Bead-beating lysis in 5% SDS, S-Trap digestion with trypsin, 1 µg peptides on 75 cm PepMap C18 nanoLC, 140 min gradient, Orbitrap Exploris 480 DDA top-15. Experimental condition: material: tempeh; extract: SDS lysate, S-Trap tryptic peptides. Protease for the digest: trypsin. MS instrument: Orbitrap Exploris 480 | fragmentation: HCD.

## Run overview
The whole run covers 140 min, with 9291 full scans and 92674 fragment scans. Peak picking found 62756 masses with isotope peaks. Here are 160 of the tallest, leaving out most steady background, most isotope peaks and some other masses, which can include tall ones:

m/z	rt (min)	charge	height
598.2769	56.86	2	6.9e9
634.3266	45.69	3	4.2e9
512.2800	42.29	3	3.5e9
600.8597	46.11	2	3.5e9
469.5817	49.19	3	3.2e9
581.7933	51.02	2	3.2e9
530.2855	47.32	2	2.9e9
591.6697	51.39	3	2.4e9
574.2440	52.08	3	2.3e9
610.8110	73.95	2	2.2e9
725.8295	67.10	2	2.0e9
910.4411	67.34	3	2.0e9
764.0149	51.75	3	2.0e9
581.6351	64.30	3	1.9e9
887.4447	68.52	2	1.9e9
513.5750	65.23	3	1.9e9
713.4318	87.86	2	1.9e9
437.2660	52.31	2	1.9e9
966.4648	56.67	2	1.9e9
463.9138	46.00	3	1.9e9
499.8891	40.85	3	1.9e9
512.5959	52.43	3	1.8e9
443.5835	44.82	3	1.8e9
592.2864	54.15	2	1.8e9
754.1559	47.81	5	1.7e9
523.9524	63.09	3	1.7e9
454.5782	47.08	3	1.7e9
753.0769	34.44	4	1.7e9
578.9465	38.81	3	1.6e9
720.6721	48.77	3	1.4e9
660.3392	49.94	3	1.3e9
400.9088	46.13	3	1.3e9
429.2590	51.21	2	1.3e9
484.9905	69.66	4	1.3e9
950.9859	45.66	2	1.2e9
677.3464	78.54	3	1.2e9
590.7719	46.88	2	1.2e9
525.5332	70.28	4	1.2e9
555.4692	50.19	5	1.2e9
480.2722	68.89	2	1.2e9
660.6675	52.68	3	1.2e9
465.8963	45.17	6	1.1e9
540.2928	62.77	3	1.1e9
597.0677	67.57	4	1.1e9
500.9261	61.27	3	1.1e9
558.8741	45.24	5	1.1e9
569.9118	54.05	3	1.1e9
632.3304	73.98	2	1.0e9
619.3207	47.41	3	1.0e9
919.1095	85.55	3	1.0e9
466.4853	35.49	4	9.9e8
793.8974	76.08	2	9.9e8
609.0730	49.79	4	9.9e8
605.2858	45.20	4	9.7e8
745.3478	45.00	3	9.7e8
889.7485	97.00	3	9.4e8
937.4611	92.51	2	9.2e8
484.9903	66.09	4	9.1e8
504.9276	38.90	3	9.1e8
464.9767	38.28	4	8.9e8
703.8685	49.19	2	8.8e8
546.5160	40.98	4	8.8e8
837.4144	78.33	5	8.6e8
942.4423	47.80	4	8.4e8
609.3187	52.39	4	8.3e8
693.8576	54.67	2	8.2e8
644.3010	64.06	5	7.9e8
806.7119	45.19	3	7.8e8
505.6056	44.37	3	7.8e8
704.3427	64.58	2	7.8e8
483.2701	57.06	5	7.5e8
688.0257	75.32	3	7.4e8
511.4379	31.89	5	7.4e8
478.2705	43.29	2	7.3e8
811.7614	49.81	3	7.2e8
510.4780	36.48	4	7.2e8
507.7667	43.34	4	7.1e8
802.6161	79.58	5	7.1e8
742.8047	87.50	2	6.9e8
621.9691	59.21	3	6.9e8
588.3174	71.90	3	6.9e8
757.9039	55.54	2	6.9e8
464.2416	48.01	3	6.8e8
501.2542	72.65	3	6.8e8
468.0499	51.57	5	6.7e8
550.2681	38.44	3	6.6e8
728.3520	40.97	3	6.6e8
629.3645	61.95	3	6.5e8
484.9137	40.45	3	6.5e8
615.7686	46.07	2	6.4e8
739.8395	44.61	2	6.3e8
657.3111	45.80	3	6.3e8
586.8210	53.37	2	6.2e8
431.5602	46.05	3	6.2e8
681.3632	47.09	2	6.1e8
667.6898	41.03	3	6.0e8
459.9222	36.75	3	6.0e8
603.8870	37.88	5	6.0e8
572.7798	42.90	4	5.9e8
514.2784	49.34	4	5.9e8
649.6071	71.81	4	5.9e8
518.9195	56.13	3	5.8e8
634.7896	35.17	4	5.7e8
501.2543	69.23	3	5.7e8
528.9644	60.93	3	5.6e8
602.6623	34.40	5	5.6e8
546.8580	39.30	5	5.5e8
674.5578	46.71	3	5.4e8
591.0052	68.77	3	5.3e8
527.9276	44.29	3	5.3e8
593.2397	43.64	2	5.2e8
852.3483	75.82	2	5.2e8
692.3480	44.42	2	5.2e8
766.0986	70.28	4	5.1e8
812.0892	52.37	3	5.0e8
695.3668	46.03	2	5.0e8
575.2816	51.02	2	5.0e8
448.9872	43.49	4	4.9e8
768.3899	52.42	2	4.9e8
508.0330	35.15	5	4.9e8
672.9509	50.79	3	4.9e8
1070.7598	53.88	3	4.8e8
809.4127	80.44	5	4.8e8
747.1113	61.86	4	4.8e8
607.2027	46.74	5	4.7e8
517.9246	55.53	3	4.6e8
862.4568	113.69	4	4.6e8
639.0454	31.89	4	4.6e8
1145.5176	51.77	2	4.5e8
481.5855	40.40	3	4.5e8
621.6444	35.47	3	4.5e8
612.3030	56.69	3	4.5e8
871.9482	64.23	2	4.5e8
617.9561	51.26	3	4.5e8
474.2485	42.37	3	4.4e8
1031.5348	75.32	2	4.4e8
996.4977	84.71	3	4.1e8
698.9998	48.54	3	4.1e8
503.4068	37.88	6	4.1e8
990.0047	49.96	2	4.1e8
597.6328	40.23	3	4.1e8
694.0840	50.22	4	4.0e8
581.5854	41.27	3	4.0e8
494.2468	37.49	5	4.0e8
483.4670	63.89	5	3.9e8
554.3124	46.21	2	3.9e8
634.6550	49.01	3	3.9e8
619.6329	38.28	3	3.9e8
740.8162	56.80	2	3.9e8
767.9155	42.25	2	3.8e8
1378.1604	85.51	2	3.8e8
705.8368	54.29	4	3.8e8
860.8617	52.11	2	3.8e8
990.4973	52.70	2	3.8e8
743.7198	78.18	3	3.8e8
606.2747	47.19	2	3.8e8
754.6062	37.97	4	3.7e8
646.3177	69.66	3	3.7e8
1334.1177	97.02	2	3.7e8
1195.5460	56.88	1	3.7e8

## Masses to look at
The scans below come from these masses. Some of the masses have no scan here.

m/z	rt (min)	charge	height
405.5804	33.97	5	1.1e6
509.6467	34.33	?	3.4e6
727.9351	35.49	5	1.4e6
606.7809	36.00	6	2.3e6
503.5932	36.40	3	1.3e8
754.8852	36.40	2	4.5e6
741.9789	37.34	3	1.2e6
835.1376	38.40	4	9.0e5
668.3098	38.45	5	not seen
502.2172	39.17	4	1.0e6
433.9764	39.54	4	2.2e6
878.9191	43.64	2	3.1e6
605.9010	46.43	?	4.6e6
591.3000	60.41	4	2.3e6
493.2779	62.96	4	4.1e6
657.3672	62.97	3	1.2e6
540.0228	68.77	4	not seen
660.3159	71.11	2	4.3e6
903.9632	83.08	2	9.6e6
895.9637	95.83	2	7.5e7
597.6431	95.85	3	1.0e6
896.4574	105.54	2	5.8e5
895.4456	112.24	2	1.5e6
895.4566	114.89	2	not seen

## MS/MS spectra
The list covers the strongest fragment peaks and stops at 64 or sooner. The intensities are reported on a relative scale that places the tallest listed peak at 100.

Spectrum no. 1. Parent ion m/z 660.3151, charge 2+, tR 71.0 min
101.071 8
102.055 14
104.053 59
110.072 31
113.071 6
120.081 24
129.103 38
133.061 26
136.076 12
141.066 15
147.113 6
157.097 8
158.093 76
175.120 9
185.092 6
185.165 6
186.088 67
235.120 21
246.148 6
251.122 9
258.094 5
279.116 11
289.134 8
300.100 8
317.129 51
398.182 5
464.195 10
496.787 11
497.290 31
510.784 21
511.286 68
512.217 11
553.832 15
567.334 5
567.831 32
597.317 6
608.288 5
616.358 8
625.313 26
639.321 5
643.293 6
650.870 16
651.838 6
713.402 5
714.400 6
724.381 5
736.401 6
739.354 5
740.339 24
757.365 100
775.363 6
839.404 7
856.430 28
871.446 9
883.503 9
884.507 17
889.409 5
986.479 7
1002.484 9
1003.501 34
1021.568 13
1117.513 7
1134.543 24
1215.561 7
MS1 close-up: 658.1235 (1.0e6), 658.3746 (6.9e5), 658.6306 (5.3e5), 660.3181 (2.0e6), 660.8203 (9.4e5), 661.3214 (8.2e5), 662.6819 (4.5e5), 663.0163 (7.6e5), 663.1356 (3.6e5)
Fragment ions:
133.061  y1 +N
246.148  y2 +L
757.365  y6
856.430  y7 +V
1003.501  y8 +F
1134.543  y9 +M
186.088  b2 +NA
317.129  b3 +M
464.195  b4 +F
740.339  y6-NH3
839.404  y7-NH3
986.479  y8-NH3
1117.513  y9-NH3
300.100  b3-NH3
643.293  b6-NH3
158.093  a2
289.134  a3
235.120  internal-PH
251.122  internal-MF-CO
279.116  internal-MF
398.182  internal-PHY
625.313  internal-PHYNL
104.053  imm M
110.072  imm H
120.081  imm F
136.076  imm Y
Top hit: NAMFVPHYNLN
Confidence: 99%
Not ruled out: none in contention

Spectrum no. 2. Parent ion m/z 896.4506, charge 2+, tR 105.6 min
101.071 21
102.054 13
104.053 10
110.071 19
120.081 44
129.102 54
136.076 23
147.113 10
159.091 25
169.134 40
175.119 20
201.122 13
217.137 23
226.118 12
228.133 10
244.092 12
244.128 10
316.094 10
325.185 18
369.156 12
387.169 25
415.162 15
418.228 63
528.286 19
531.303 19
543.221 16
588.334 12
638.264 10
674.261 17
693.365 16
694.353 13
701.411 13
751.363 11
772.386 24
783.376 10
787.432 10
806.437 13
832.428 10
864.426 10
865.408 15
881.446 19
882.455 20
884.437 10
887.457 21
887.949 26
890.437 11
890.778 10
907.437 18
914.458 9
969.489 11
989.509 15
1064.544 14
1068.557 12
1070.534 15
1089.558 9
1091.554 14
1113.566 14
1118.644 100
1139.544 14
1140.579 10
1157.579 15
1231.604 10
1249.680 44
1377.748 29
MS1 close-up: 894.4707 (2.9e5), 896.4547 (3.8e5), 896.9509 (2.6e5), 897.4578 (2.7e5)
Fragment ions: no ion series assigned
Top hit: unassigned

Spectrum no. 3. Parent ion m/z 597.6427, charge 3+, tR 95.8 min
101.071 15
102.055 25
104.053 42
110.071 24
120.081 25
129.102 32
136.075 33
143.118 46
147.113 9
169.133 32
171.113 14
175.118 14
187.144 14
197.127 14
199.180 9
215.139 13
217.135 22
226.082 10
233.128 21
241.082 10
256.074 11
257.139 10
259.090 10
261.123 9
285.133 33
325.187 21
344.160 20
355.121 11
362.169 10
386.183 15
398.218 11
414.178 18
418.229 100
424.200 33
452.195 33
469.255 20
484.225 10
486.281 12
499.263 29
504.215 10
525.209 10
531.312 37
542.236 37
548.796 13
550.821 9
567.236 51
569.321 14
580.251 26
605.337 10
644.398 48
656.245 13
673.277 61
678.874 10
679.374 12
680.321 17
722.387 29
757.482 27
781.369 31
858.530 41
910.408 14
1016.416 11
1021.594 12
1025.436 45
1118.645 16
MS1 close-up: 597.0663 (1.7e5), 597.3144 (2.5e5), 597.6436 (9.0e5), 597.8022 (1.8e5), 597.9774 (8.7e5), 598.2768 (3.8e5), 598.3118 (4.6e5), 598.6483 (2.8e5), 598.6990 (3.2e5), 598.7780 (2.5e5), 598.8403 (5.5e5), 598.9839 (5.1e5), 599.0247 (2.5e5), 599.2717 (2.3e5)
Fragment ions:
147.113  y1 +K
418.229  y4 +PSS
531.312  y5 +L
644.398  y6 +L
757.482  y7 +L
858.530  y8 +T
1021.594  y9 +Y
1118.645  y10 +P
414.178  b4
542.236  b5 +Q
673.277  b6 +M
129.102  y1-H2O
550.821  y10-H2O^2+
525.209  b5-NH3
656.245  b6-NH3
386.183  a4
325.187  internal-PVQ
344.160  internal-PYT-H2O
362.169  internal-PYT
101.071  imm Q
104.053  imm M
136.075  imm Y
Top hit: C[Carbamidomethyl]GPVQMPYTLLLPSSK
Confidence: 99%
Not ruled out: none in contention

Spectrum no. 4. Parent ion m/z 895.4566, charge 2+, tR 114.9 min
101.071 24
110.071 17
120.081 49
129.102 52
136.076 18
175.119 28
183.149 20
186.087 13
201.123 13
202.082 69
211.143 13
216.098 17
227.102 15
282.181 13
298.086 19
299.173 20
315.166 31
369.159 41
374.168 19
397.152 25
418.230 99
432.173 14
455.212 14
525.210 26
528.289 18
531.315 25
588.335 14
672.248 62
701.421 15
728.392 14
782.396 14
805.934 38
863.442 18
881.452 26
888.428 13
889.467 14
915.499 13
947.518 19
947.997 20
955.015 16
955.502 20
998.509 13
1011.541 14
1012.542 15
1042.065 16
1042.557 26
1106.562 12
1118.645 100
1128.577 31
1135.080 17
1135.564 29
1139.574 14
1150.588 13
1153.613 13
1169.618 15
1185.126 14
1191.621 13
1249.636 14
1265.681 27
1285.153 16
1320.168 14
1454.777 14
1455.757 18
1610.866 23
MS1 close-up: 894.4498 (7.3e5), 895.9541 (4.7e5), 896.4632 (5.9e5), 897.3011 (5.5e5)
Fragment ions: no ion series assigned
Top hit: none found

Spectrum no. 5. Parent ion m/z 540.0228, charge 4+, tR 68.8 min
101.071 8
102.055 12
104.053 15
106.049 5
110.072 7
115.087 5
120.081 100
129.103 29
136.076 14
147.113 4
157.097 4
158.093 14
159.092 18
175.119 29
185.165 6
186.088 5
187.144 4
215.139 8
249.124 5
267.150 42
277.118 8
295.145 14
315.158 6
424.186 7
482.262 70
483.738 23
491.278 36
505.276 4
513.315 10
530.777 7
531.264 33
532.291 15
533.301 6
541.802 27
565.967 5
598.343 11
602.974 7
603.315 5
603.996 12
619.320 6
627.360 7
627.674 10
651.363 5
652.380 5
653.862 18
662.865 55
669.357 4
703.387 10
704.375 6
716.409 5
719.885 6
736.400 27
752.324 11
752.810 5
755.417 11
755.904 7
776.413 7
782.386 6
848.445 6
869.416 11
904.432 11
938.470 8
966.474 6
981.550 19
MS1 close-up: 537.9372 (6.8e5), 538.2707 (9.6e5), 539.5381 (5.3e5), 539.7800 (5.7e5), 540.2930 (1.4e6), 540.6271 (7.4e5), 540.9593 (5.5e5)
Fragment ions:
175.119  y1 +R
603.315  y5
938.470  y8 +PHT
669.357  y12^2+
719.885  y13^2+ +T
848.445  y15^2+ +WA
565.967  y15^3+
186.088  b2 +NA
158.093  a2
102.055  imm E
110.072  imm H
120.081  imm F
159.092  imm W
Top hit: NAFEWATSLKAPHTEDAIR
Confidence: 90%
Not ruled out: none in contention
Further peaks fit a co-eluting peptide: FFEITPEKNPQLR/3 at m/z 540.29, with b2 295.145, b3 424.186, y4 513.315, y5 627.360, y8 981.550

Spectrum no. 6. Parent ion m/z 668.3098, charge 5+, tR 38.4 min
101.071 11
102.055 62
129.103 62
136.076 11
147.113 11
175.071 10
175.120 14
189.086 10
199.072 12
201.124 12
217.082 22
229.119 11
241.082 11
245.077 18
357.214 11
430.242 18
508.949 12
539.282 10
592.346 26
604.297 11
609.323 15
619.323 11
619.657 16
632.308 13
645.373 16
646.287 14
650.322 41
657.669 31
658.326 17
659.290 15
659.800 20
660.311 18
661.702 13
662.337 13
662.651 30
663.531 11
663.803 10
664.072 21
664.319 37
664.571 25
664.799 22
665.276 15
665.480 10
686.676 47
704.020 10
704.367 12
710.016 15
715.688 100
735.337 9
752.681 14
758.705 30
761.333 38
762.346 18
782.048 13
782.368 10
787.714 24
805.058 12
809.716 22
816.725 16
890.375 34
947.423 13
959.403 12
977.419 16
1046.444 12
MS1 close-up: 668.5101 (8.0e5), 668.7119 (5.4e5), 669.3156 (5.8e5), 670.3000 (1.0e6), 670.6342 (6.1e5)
Fragment ions:
175.120  y1 +R
430.242  y4 +PSA
645.373  y6 +SK
592.346  y12^2+
619.323  y18^3+
657.669  y19^3+ +D
686.676  y20^3+ +S
715.688  y21^3+ +S
758.705  y22^3+ +E
787.714  y23^3+ +S
816.725  y24^3+ +S
357.214  b3 +KVE
761.333  b7
890.375  b8 +E
977.419  b9 +S
959.403  b9-H2O
1046.444  b10-H2O
102.055  imm E
619.657  y18^3+ M+1
Top hit: KVESSDDESSESSDEDNDAKPAVTAVSKPSAR
Confidence: 90%
Not ruled out: none in contention

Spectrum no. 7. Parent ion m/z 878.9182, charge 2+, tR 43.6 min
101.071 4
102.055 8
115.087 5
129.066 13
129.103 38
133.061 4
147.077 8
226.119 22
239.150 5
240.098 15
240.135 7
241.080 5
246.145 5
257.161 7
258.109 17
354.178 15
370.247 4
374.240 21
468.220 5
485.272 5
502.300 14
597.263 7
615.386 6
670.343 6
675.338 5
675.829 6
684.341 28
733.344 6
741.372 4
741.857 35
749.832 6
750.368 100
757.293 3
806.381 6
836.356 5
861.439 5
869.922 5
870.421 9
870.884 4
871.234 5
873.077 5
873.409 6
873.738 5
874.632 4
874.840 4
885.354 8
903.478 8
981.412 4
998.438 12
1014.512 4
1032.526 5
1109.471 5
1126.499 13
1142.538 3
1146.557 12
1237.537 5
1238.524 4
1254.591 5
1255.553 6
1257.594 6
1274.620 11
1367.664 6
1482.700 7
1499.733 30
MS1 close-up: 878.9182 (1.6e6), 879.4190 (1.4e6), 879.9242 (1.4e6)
Fragment ions:
133.061  y1 +N
246.145  y2 +L
374.240  y3 +K
502.300  y4 +Q
615.386  y5 +I
903.478  y7 +C[Carbamidomethyl]Q
1032.526  y8 +E
1146.557  y9 +N
1274.620  y10 +Q
1499.733  y12 +PQ
750.368  y12^2+
258.109  b2 +EQ
1255.553  b10
485.272  y4-NH3
1014.512  y8-H2O
1257.594  y10-NH3
1482.700  y12-NH3
741.372  y12-H2O^2+
741.857  y12-NH3^2+
240.098  b2-H2O
241.080  b2-NH3
836.356  b7-H2O
1237.537  b10-H2O
1238.524  b10-NH3
102.055  a1
869.922  precursor-H2O^2+
226.119  internal-QP
257.161  internal-QK
354.178  internal-QPQ
370.247  internal-IQK
468.220  internal-PQQN
597.263  internal-PQQNE
757.293  internal-PQQNEC[Carbamidomethyl]
101.071  imm Q
870.421  precursor-H2O^2+ M+1
Top hit: EQPQQNEC[Carbamidomethyl]QIQKLN
Confidence: 99%
Not ruled out: none in contention

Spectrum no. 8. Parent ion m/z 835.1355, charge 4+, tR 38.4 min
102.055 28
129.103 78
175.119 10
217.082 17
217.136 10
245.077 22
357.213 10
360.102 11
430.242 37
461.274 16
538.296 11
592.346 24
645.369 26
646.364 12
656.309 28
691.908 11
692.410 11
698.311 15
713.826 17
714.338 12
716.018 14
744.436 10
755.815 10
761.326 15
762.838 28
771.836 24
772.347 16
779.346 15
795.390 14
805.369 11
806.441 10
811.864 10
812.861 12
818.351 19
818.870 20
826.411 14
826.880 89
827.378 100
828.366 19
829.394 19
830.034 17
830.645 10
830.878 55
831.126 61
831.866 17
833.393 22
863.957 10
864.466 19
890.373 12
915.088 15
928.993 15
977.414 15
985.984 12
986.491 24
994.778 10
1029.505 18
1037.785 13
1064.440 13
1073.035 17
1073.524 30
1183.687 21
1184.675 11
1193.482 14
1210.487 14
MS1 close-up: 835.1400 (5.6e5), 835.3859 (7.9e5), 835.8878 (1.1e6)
The same neutral mass as scan 6, at another charge and at about the same time. Shared peaks include scan 6's b3, b7, b8, b9, y1, y4, y6 and y12^2+.
Fragment ions:
175.119  y1 +R
430.242  y4 +PSA
645.369  y6 +SK
744.436  y7 +V
1183.687  y12
592.346  y12^2+
691.908  y14^2+ +AK
806.441  y16^2+ +ND
863.957  y17^2+ +D
985.984  y19^2+ +DE
1029.505  y20^2+ +S
1073.035  y21^2+ +S
357.213  b3 +KVE
761.326  b7
890.373  b8 +E
977.414  b9 +S
1064.440  b10 +S
1193.482  b11 +E
830.645  precursor-H2O^4+
830.878  precursor-NH3^4+
360.102  internal-DDE
102.055  imm E
692.410  y14^2+ M+1
831.126  precursor-NH3^4+ M+1
864.466  y17^2+ M+1
986.491  y19^2+ M+1
Top hit: KVESSDDESSESSDEDNDAKPAVTAVSKPSAR
Confidence: 99%
Not ruled out: none in contention

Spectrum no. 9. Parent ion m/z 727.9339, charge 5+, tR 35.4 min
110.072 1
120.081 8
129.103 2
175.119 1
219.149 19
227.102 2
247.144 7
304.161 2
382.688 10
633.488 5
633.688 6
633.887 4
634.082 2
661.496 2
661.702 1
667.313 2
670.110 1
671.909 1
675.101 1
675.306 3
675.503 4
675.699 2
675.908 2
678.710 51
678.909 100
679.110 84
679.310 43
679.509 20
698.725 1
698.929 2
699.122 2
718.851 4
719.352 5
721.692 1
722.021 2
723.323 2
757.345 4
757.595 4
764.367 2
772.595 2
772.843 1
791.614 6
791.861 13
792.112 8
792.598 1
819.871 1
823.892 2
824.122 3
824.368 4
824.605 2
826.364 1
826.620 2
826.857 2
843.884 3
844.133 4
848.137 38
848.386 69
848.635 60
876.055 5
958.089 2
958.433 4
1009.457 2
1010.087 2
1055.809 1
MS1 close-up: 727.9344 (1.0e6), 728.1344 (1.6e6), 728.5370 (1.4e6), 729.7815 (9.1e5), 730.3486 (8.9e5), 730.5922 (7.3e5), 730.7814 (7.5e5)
Fragment ions:
175.119  y1 +R
304.161  y2 +E
764.367  y6
382.688  y6^2+
1009.457  y24^3+
678.710  y27^5+ +PEH
247.144  b2 +FV
667.313  b6
958.089  b23^3+
219.149  a2
110.072  imm H
120.081  imm F
678.909  y27^5+ M+1
679.110  y27^5+ M+2
679.310  y27^5+ M+3
Top hit: FVPEHGEQQHEEEEREREHPQPHPPHEER
Confidence: 60%
Not ruled out: something unlisted (40%)

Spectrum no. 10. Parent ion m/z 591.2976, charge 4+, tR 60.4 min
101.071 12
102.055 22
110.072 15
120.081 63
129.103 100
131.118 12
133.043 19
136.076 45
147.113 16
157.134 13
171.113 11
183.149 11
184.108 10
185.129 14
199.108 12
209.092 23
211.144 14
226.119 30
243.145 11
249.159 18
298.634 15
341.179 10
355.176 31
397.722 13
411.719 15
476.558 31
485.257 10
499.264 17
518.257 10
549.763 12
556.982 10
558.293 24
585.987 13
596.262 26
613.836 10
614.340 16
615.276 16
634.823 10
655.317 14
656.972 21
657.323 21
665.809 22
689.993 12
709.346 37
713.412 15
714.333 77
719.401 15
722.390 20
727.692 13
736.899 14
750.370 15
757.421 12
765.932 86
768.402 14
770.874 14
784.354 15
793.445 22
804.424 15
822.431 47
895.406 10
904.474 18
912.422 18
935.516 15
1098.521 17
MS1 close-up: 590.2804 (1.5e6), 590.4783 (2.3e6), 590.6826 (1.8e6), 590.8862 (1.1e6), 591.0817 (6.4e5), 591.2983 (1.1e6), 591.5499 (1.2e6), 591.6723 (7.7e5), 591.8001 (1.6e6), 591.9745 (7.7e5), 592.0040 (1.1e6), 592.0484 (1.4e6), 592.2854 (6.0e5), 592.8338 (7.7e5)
Fragment ions:
147.113  y1 +K
518.257  y5
655.317  y6 +H
784.354  y7 +E
912.422  y8 +Q
1098.521  y10 +SV
549.763  y10^2+
665.809  y12^2+ +TM
714.333  y13^2+ +P
476.558  y13^3+
770.874  y14^2+ +L
750.370  y20^3+
596.262  b5
298.634  b5^2+
709.346  b6 +L
355.176  b6^2+
822.431  b7 +I
411.719  b7^2+
935.516  b8 +L
129.103  y1-H2O
804.424  b7-H2O
101.071  imm Q
102.055  imm E
110.072  imm H
133.043  imm C(cam)
Top hit: IC[Carbamidomethyl]ANHLILPTMSVQEHAGNEK
Confidence: 98%
Not ruled out: none in contention

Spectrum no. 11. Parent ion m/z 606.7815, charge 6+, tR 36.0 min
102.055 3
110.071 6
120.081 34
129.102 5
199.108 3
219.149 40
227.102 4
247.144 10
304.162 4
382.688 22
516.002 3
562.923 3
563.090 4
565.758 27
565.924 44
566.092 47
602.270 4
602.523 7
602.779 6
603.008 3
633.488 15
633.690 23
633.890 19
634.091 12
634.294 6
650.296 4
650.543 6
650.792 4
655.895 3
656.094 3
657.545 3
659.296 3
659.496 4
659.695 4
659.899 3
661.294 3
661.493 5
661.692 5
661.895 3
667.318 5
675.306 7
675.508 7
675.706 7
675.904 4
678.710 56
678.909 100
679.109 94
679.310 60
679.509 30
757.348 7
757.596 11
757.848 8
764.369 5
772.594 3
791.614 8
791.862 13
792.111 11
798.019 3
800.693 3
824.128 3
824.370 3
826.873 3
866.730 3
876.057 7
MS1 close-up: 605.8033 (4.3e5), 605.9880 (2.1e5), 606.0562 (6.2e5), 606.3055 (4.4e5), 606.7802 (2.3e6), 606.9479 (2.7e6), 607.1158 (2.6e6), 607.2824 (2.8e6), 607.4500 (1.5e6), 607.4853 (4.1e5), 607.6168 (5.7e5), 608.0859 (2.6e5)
Fragment ions:
304.162  y2 +ER
764.369  y6
382.688  y6^2+
565.758  y27^6+
247.144  b2 +FV
667.318  b6
650.296  y5-NH3
650.792  b11-H2O^2+
219.149  a2
102.055  imm E
110.071  imm H
120.081  imm F
565.924  y27^6+ M+1
566.092  y27^6+ M+2
Top hit: FVPEHGEQQHEEEEREREHPQPHPPHEER
Confidence: 60%
Not ruled out: something unlisted (40%)

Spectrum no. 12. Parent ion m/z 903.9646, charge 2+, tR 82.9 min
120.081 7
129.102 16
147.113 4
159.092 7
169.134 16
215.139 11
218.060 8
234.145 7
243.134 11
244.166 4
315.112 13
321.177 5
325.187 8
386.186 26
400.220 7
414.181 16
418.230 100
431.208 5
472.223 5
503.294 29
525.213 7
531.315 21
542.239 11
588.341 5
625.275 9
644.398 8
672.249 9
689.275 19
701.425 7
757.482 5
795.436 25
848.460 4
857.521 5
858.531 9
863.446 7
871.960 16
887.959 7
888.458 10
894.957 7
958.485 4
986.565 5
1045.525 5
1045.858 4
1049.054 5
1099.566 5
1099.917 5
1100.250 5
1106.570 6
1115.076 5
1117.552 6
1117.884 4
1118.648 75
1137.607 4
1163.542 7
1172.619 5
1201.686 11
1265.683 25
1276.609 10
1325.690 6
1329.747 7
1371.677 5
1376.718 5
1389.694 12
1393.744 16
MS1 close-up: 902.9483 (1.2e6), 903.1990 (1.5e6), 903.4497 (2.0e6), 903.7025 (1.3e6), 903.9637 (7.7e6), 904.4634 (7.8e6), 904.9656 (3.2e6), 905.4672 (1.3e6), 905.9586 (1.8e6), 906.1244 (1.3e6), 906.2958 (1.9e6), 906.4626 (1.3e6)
Relative to scan 3, the neutral mass is about 16.01 Da heavier. The peaks in common include scan 3's b5, y1, y4, y5, y6, y7, y8 and y10. Shifted by that mass: that scan's b6 to 689.275.
Fragment ions:
147.113  y1 +K
234.145  y2 +S
321.177  y3 +S
418.230  y4 +P
531.315  y5 +L
644.398  y6 +L
757.482  y7 +L
858.531  y8 +T
1118.648  y10 +PY
1265.683  y11 +M[Oxidation]
1393.744  y12 +Q
795.436  y14^2+ +PV
218.060  b2 +C[Carbamidomethyl]G
315.112  b3 +P
414.181  b4 +V
542.239  b5 +Q
689.275  b6 +M[Oxidation]
1276.609  b11
1389.694  b12 +L
129.102  y1-H2O
400.220  y4-H2O
1201.686  y11-CH4SO
1329.747  y12-CH4SO
1376.718  y12-NH3
525.213  b5-NH3
625.275  b6-CH4SO
672.249  b6-NH3
1325.690  b12-CH4SO
1371.677  b12-H2O
386.186  a4
871.960  precursor-CH4SO^2+
894.957  precursor-H2O^2+
215.139  internal-TL
325.187  internal-PVQ
472.223  internal-PVQM[Oxidation]
588.341  internal-PYTLL
701.425  internal-PYTLLL
Top hit: C[Carbamidomethyl]GPVQM[Oxidation]PYTLLLPSSK
Confidence: 99%
Not ruled out: none in contention

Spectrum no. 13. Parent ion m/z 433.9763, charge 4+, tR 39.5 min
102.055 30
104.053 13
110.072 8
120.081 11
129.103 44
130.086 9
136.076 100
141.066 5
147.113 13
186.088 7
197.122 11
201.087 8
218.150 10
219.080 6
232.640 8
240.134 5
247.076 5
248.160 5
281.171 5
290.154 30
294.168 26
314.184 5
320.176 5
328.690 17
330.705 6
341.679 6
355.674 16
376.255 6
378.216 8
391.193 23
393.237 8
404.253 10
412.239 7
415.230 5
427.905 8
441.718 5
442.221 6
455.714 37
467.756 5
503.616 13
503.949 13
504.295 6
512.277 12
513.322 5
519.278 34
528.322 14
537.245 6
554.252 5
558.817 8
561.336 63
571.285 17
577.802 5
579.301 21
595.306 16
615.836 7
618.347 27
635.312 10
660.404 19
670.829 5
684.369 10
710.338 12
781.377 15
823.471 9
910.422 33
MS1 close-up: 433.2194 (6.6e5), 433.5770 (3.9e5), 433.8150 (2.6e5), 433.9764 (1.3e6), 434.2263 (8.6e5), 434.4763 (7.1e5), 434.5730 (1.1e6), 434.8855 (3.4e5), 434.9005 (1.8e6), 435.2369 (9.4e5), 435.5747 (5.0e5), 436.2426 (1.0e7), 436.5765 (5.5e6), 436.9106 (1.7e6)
Fragment ions:
147.113  y1 +K
248.160  y2 +T
376.255  y3 +K
561.336  y5 +GQ
281.171  y5^2+
660.404  y6 +V
330.705  y6^2+
823.471  y7 +Y
412.239  y7^2+
512.277  y9^2+ +AE
577.802  y10^2+ +M
635.312  y11^2+ +D
670.829  y12^2+ +A
294.168  b2 +RH
393.237  b3 +V
197.122  b3^2+
232.640  b4^2+ +A
579.301  b5 +D
290.154  b5^2+
710.338  b6 +M
355.674  b6^2+
781.377  b7 +A
391.193  b7^2+
910.422  b8 +E
455.714  b8^2+
537.245  b9^2+ +Y
129.103  y1-H2O
130.086  y1-NH3
467.756  y8-H2O^2+
186.088  internal-GQ
201.087  internal-AE
219.080  internal-DM-CO
247.076  internal-DM
314.184  internal-GQK
415.230  internal-GQKT
102.055  imm E
104.053  imm M
110.072  imm H
136.076  imm Y
Top hit: RHVADMAEYVGQKTK
Confidence: 99%
Not ruled out: none in contention

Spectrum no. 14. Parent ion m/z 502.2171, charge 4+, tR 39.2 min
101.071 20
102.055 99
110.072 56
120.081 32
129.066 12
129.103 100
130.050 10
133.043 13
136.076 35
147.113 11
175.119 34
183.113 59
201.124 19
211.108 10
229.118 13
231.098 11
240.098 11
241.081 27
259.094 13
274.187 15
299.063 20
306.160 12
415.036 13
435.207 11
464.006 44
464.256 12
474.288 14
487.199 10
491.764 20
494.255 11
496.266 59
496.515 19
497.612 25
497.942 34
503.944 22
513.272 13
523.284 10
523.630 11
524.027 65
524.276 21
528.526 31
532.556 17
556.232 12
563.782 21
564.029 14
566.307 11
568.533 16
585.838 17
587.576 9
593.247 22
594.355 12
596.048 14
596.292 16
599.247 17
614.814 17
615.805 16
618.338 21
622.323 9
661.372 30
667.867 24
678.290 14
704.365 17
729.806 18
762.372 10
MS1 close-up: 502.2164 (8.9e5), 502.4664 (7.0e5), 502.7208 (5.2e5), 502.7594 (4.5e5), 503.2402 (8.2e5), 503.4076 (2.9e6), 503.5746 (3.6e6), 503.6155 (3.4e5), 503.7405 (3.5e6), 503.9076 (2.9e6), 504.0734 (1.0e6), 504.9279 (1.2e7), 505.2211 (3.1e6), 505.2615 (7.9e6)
Fragment ions:
175.119  y1 +R
306.160  y2 +M
435.207  y3 +E
678.290  y5 +NE
729.806  y11^2+
532.556  y12^3+ +H
556.232  y13^3+ +A
599.247  y14^3+ +E
211.108  b2 +[Gln->pyro-Glu]-QV
183.113  a2
101.071  imm Q
102.055  imm E
110.072  imm H
120.081  imm F
133.043  imm C(cam)
Top hit: [Gln->pyro-Glu]-QVEAHHFC[Carbamidomethyl]AHQNEEMR
Confidence: 99%
Not ruled out: none in contention

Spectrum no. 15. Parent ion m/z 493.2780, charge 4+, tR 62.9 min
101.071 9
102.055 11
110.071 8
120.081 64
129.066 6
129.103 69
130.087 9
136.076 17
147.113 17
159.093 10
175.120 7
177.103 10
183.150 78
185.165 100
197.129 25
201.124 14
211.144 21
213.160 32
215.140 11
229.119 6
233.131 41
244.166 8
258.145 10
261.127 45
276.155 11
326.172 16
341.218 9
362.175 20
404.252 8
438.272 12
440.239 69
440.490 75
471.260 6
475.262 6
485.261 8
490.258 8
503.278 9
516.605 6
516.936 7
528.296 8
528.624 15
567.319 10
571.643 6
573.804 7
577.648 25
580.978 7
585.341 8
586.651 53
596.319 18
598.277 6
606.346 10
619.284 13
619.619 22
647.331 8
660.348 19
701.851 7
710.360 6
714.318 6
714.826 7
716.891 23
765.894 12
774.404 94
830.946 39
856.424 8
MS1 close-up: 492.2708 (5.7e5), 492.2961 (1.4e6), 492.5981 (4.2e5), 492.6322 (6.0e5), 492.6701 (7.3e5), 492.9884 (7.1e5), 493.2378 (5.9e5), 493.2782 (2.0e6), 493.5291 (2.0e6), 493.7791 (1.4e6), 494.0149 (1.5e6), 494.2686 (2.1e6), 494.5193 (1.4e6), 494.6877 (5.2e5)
Fragment ions:
147.113  y1 +K
276.155  y2 +E
404.252  y3 +K
567.319  y4 +Y
596.319  y9^2+
660.348  y10^2+ +Q
716.891  y11^2+ +L
774.404  y12^2+ +D
516.605  y12^3+
830.946  y13^2+ +I
586.651  y14^3+ +P
440.239  y14^4+
213.160  b2 +LV
129.103  y1-H2O
130.087  y1-NH3
258.145  y2-H2O
765.894  y12-NH3^2+
185.165  a2
326.172  internal-PID
101.071  imm Q
102.055  imm E
136.076  imm Y
159.093  imm W
440.490  y14^4+ M+1
516.936  y12^3+ M+1
Top hit: LVPIDLQNRPAWYKEK
Confidence: 99%
Not ruled out: none in contention

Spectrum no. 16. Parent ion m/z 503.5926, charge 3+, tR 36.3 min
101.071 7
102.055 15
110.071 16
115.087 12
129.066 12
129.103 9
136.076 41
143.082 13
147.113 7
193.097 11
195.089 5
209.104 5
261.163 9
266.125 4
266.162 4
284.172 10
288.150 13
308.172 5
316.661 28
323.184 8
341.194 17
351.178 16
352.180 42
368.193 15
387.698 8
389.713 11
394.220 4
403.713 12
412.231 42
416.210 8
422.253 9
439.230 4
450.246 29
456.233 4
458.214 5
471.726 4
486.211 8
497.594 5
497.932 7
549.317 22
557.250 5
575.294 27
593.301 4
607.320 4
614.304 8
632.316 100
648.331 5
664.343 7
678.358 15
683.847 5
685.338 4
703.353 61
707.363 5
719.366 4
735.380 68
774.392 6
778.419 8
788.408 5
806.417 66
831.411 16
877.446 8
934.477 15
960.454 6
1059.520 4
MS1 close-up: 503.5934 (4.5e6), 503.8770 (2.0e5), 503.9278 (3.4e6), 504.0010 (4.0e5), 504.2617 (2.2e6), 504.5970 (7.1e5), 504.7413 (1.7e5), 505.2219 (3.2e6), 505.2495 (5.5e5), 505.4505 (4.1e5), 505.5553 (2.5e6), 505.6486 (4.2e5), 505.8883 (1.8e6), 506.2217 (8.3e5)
Fragment ions:
147.113  y1 +K
284.172  y2 +H
341.194  y3 +G
412.231  y4 +A
575.294  y5 +Y
288.150  y5^2+
632.316  y6 +G
316.661  y6^2+
703.353  y7 +A
352.180  y7^2+
774.392  y8 +A
387.698  y8^2+
831.411  y9 +G
416.210  y9^2+
960.454  y10 +E
1059.520  y11 +V
648.331  y13^2+ +HV
683.847  y14^2+ +A
456.233  y14^3+
719.366  y15^2+ +A
143.082  b2 +AA
351.178  b4 +AH
450.246  b5 +V
549.317  b6 +V
678.358  b7 +E
735.380  b8 +G
368.193  b8^2+
806.417  b9 +A
403.713  b9^2+
877.446  b10 +A
439.230  b10^2+
934.477  b11 +G
129.103  y1-H2O
266.162  y2-H2O
323.184  y3-H2O
394.220  y4-H2O
471.726  y10-H2O^2+
788.408  b9-H2O
115.087  a2
422.253  a5
778.419  a9
497.594  precursor-H2O^3+
101.071  internal-GA-CO
129.066  internal-GA
195.089  internal-GH
209.104  internal-AH
266.125  internal-AGH
308.172  internal-AHV
102.055  imm E
110.071  imm H
136.076  imm Y
497.932  precursor-H2O^3+ M+1
Top hit: AAAHVVEGAAGYAGHK
Confidence: 99%
Not ruled out: none in contention

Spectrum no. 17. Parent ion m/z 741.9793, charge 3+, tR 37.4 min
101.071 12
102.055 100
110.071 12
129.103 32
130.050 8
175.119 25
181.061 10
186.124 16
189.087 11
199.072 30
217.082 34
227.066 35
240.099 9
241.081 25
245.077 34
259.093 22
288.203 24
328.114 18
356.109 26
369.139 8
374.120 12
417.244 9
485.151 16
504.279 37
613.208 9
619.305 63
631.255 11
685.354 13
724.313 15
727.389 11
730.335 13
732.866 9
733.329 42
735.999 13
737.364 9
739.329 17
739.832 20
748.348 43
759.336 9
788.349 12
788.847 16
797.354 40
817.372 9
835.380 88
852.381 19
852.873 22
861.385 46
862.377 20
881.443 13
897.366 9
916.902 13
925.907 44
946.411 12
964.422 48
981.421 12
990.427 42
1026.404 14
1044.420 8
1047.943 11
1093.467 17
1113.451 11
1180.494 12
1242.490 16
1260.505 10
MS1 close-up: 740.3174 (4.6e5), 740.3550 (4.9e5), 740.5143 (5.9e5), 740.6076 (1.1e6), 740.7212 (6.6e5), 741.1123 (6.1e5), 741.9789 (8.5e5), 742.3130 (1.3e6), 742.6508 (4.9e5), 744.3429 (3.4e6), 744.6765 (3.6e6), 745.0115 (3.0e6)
Fragment ions:
175.119  y1 +R
288.203  y2 +L
417.244  y3 +E
504.279  y4 +S
619.305  y5 +D
748.348  y6 +E
835.380  y7 +S
964.422  y8 +E
1093.467  y9 +E
1180.494  y10 +S
733.329  y12^2+ +RE
797.354  y13^2+ +Q
861.385  y14^2+ +Q
925.907  y15^2+ +E
990.427  y16^2+ +E
1047.943  y17^2+ +D
245.077  b2 +ED
374.120  b3 +E
1044.420  b8
1260.505  b10 +SE
730.335  y6-H2O
817.372  y7-H2O
946.411  y8-H2O
724.313  y12-H2O^2+
788.349  y13-H2O^2+
788.847  y13-NH3^2+
852.381  y14-H2O^2+
852.873  y14-NH3^2+
916.902  y15-H2O^2+
981.421  y16-H2O^2+
227.066  b2-H2O
356.109  b3-H2O
485.151  b4-H2O
613.208  b5-H2O
897.366  b7-H2O
1113.451  b9-H2O
1242.490  b10-H2O
102.055  a1
217.082  a2
241.081  internal-EE-H2O
259.093  internal-EE
101.071  imm Q
Top hit: EDEEQQRESEESEDSELR
Confidence: 99%
Not ruled out: none in contention

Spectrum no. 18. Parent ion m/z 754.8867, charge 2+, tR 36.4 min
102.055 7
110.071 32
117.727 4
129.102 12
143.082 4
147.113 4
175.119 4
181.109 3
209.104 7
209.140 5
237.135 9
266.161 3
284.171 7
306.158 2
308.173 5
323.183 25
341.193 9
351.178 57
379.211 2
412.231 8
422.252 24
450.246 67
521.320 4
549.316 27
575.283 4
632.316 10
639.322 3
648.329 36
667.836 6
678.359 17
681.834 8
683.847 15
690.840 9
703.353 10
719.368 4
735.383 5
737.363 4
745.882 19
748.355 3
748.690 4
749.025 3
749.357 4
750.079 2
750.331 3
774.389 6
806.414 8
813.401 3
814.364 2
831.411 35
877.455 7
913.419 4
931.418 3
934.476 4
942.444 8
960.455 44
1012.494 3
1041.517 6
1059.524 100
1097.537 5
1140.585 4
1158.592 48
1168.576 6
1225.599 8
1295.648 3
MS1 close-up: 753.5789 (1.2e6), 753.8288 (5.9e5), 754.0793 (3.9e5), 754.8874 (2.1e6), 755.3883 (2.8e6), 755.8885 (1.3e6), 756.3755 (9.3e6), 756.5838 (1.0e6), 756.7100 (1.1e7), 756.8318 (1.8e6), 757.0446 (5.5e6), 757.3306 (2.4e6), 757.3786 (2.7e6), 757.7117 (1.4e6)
The same neutral mass as scan 16, at another charge and at about the same time. Recurring here: that scan's y7, y8, y9, y10, y11, y13^2+, y14^2+ and y15^2+.
Fragment ions:
147.113  y1 +K
284.171  y2 +H
341.193  y3 +G
412.231  y4 +A
632.316  y6 +GY
703.353  y7 +A
774.389  y8 +A
831.411  y9 +G
960.455  y10 +E
1059.524  y11 +V
1158.592  y12 +V
1295.648  y13 +H
648.329  y13^2+
683.847  y14^2+ +A
719.368  y15^2+ +A
143.082  b2 +AA
351.178  b4 +AH
450.246  b5 +V
549.316  b6 +V
678.359  b7 +E
735.383  b8 +G
806.414  b9 +A
877.455  b10 +A
934.476  b11 +G
1097.537  b12 +Y
1168.576  b13 +A
1225.599  b14 +G
681.834  b15^2+ +H
129.102  y1-H2O
266.161  y2-H2O
323.183  y3-H2O
942.444  y10-H2O
1041.517  y11-H2O
1140.585  y12-H2O
639.322  y13-H2O^2+
422.252  a5
521.320  a6
745.882  precursor-H2O^2+
181.109  internal-AH-CO
209.104  internal-AH
209.140  internal-HV-CO
237.135  internal-HV
308.173  internal-AHV
379.211  internal-AAHV
102.055  imm E
110.071  imm H
Top hit: AAAHVVEGAAGYAGHK
Confidence: 99%
Not ruled out: none in contention

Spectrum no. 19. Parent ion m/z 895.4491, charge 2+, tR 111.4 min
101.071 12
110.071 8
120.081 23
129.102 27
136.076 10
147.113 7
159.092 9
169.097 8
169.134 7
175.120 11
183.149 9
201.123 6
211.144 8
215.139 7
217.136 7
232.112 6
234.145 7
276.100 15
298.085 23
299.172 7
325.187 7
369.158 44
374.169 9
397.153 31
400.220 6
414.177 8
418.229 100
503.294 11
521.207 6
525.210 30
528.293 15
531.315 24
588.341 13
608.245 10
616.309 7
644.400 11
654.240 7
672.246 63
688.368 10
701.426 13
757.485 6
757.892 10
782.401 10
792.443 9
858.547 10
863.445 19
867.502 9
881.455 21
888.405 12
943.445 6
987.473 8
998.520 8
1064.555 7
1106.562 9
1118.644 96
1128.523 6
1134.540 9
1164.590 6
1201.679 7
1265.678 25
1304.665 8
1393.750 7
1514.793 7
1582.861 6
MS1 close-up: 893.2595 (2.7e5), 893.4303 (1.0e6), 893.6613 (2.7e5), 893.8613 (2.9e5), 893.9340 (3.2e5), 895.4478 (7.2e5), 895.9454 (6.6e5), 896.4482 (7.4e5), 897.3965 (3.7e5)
Compared with scan 12, this peptide measures about 17.03 Da lighter. The peaks in common include scan 12's y2, y4, y5, y6, y7, y10, y11 and y12. Shifted by that mass: that scan's b3 to 298.085, b4 to 397.153, b5 to 525.210, b6 to 672.246.
Fragment ions:
147.113  y1 +K
234.145  y2 +S
418.229  y4 +PS
531.315  y5 +L
644.400  y6 +L
757.485  y7 +L
1118.644  y10 +PYT
1265.678  y11 +M[Oxidation]
1393.750  y12 +Q
298.085  b3 +C[Pyro-carbamidomethyl]GP
397.153  b4 +V
525.210  b5 +Q
672.246  b6 +M[Oxidation]
129.102  y1-H2O
400.220  y4-H2O
1201.679  y11-CH4SO
688.368  y12-H2O^2+
608.245  b6-CH4SO
654.240  b6-H2O
369.158  a4
863.445  precursor-CH4SO^2+
183.149  internal-LP-CO
211.144  internal-LP
215.139  internal-TL
276.100  internal-QM[Oxidation]
325.187  internal-PVQ
588.341  internal-PYTLL
701.426  internal-PYTLLL
101.071  imm Q
136.076  imm Y
Top hit: C[Pyro-carbamidomethyl]GPVQM[Oxidation]PYTLLLPSSK
Confidence: 70%
Not ruled out: something unlisted (30%)

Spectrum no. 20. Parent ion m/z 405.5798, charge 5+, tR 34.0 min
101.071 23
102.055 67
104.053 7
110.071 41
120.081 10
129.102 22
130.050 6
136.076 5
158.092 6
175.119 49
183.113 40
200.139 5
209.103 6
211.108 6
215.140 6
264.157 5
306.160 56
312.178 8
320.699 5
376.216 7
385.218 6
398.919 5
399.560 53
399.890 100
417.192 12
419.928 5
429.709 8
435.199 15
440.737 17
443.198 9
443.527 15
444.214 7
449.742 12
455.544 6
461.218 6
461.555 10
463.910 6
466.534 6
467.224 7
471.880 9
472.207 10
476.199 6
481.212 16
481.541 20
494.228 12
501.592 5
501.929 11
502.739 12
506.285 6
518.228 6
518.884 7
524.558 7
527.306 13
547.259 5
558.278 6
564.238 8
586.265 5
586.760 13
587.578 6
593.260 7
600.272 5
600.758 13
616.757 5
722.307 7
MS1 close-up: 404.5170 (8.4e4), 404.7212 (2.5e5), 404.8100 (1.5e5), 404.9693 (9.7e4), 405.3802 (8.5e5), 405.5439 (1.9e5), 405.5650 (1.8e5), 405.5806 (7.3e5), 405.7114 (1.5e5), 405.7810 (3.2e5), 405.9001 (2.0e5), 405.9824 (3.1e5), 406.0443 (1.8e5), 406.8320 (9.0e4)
Fragment ions:
175.119  y1 +R
306.160  y2 +M
435.199  y3 +E
472.207  y7^2+
158.092  y1-NH3
417.192  y3-H2O
211.108  b2-NH3
547.259  b5-H2O
600.758  b10-NH3^2+
101.071  a1
200.139  a2
102.055  imm E
104.053  imm M
110.071  imm H
120.081  imm F
Top hit: QVEAHHFC[Carbamidomethyl]AHQNEEMR as its M+1 isotope
Confidence: 70%
Not ruled out: QVEAHHFC[Carbamidomethyl]AHQDEEMR (20%)
Different peptides fit this precursor.

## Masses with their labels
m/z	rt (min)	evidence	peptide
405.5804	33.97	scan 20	QVEAHHFC[Carbamidomethyl]AHQNEEMR as its M+1 isotope (uncertain)
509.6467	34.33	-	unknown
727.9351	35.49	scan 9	FVPEHGEQQHEEEEREREHPQPHPPHEER (uncertain)
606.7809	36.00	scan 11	FVPEHGEQQHEEEEREREHPQPHPPHEER (uncertain)
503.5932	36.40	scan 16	AAAHVVEGAAGYAGHK
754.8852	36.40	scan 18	AAAHVVEGAAGYAGHK
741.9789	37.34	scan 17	EDEEQQRESEESEDSELR
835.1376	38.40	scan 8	KVESSDDESSESSDEDNDAKPAVTAVSKPSAR
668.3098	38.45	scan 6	KVESSDDESSESSDEDNDAKPAVTAVSKPSAR
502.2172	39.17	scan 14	[Gln->pyro-Glu]-QVEAHHFC[Carbamidomethyl]AHQNEEMR
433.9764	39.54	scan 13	RHVADMAEYVGQKTK
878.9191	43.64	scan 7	EQPQQNEC[Carbamidomethyl]QIQKLN
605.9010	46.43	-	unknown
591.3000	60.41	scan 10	IC[Carbamidomethyl]ANHLILPTMSVQEHAGNEK
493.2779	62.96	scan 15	LVPIDLQNRPAWYKEK
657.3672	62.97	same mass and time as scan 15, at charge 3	LVPIDLQNRPAWYKEK
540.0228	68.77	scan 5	NAFEWATSLKAPHTEDAIR
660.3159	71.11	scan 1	NAMFVPHYNLN
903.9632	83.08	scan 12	C[Carbamidomethyl]GPVQM[Oxidation]PYTLLLPSSK
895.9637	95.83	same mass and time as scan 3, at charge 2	C[Carbamidomethyl]GPVQMPYTLLLPSSK
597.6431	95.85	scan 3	C[Carbamidomethyl]GPVQMPYTLLLPSSK
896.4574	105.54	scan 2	unknown
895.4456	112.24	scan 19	C[Pyro-carbamidomethyl]GPVQM[Oxidation]PYTLLLPSSK (uncertain)
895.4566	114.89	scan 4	unknown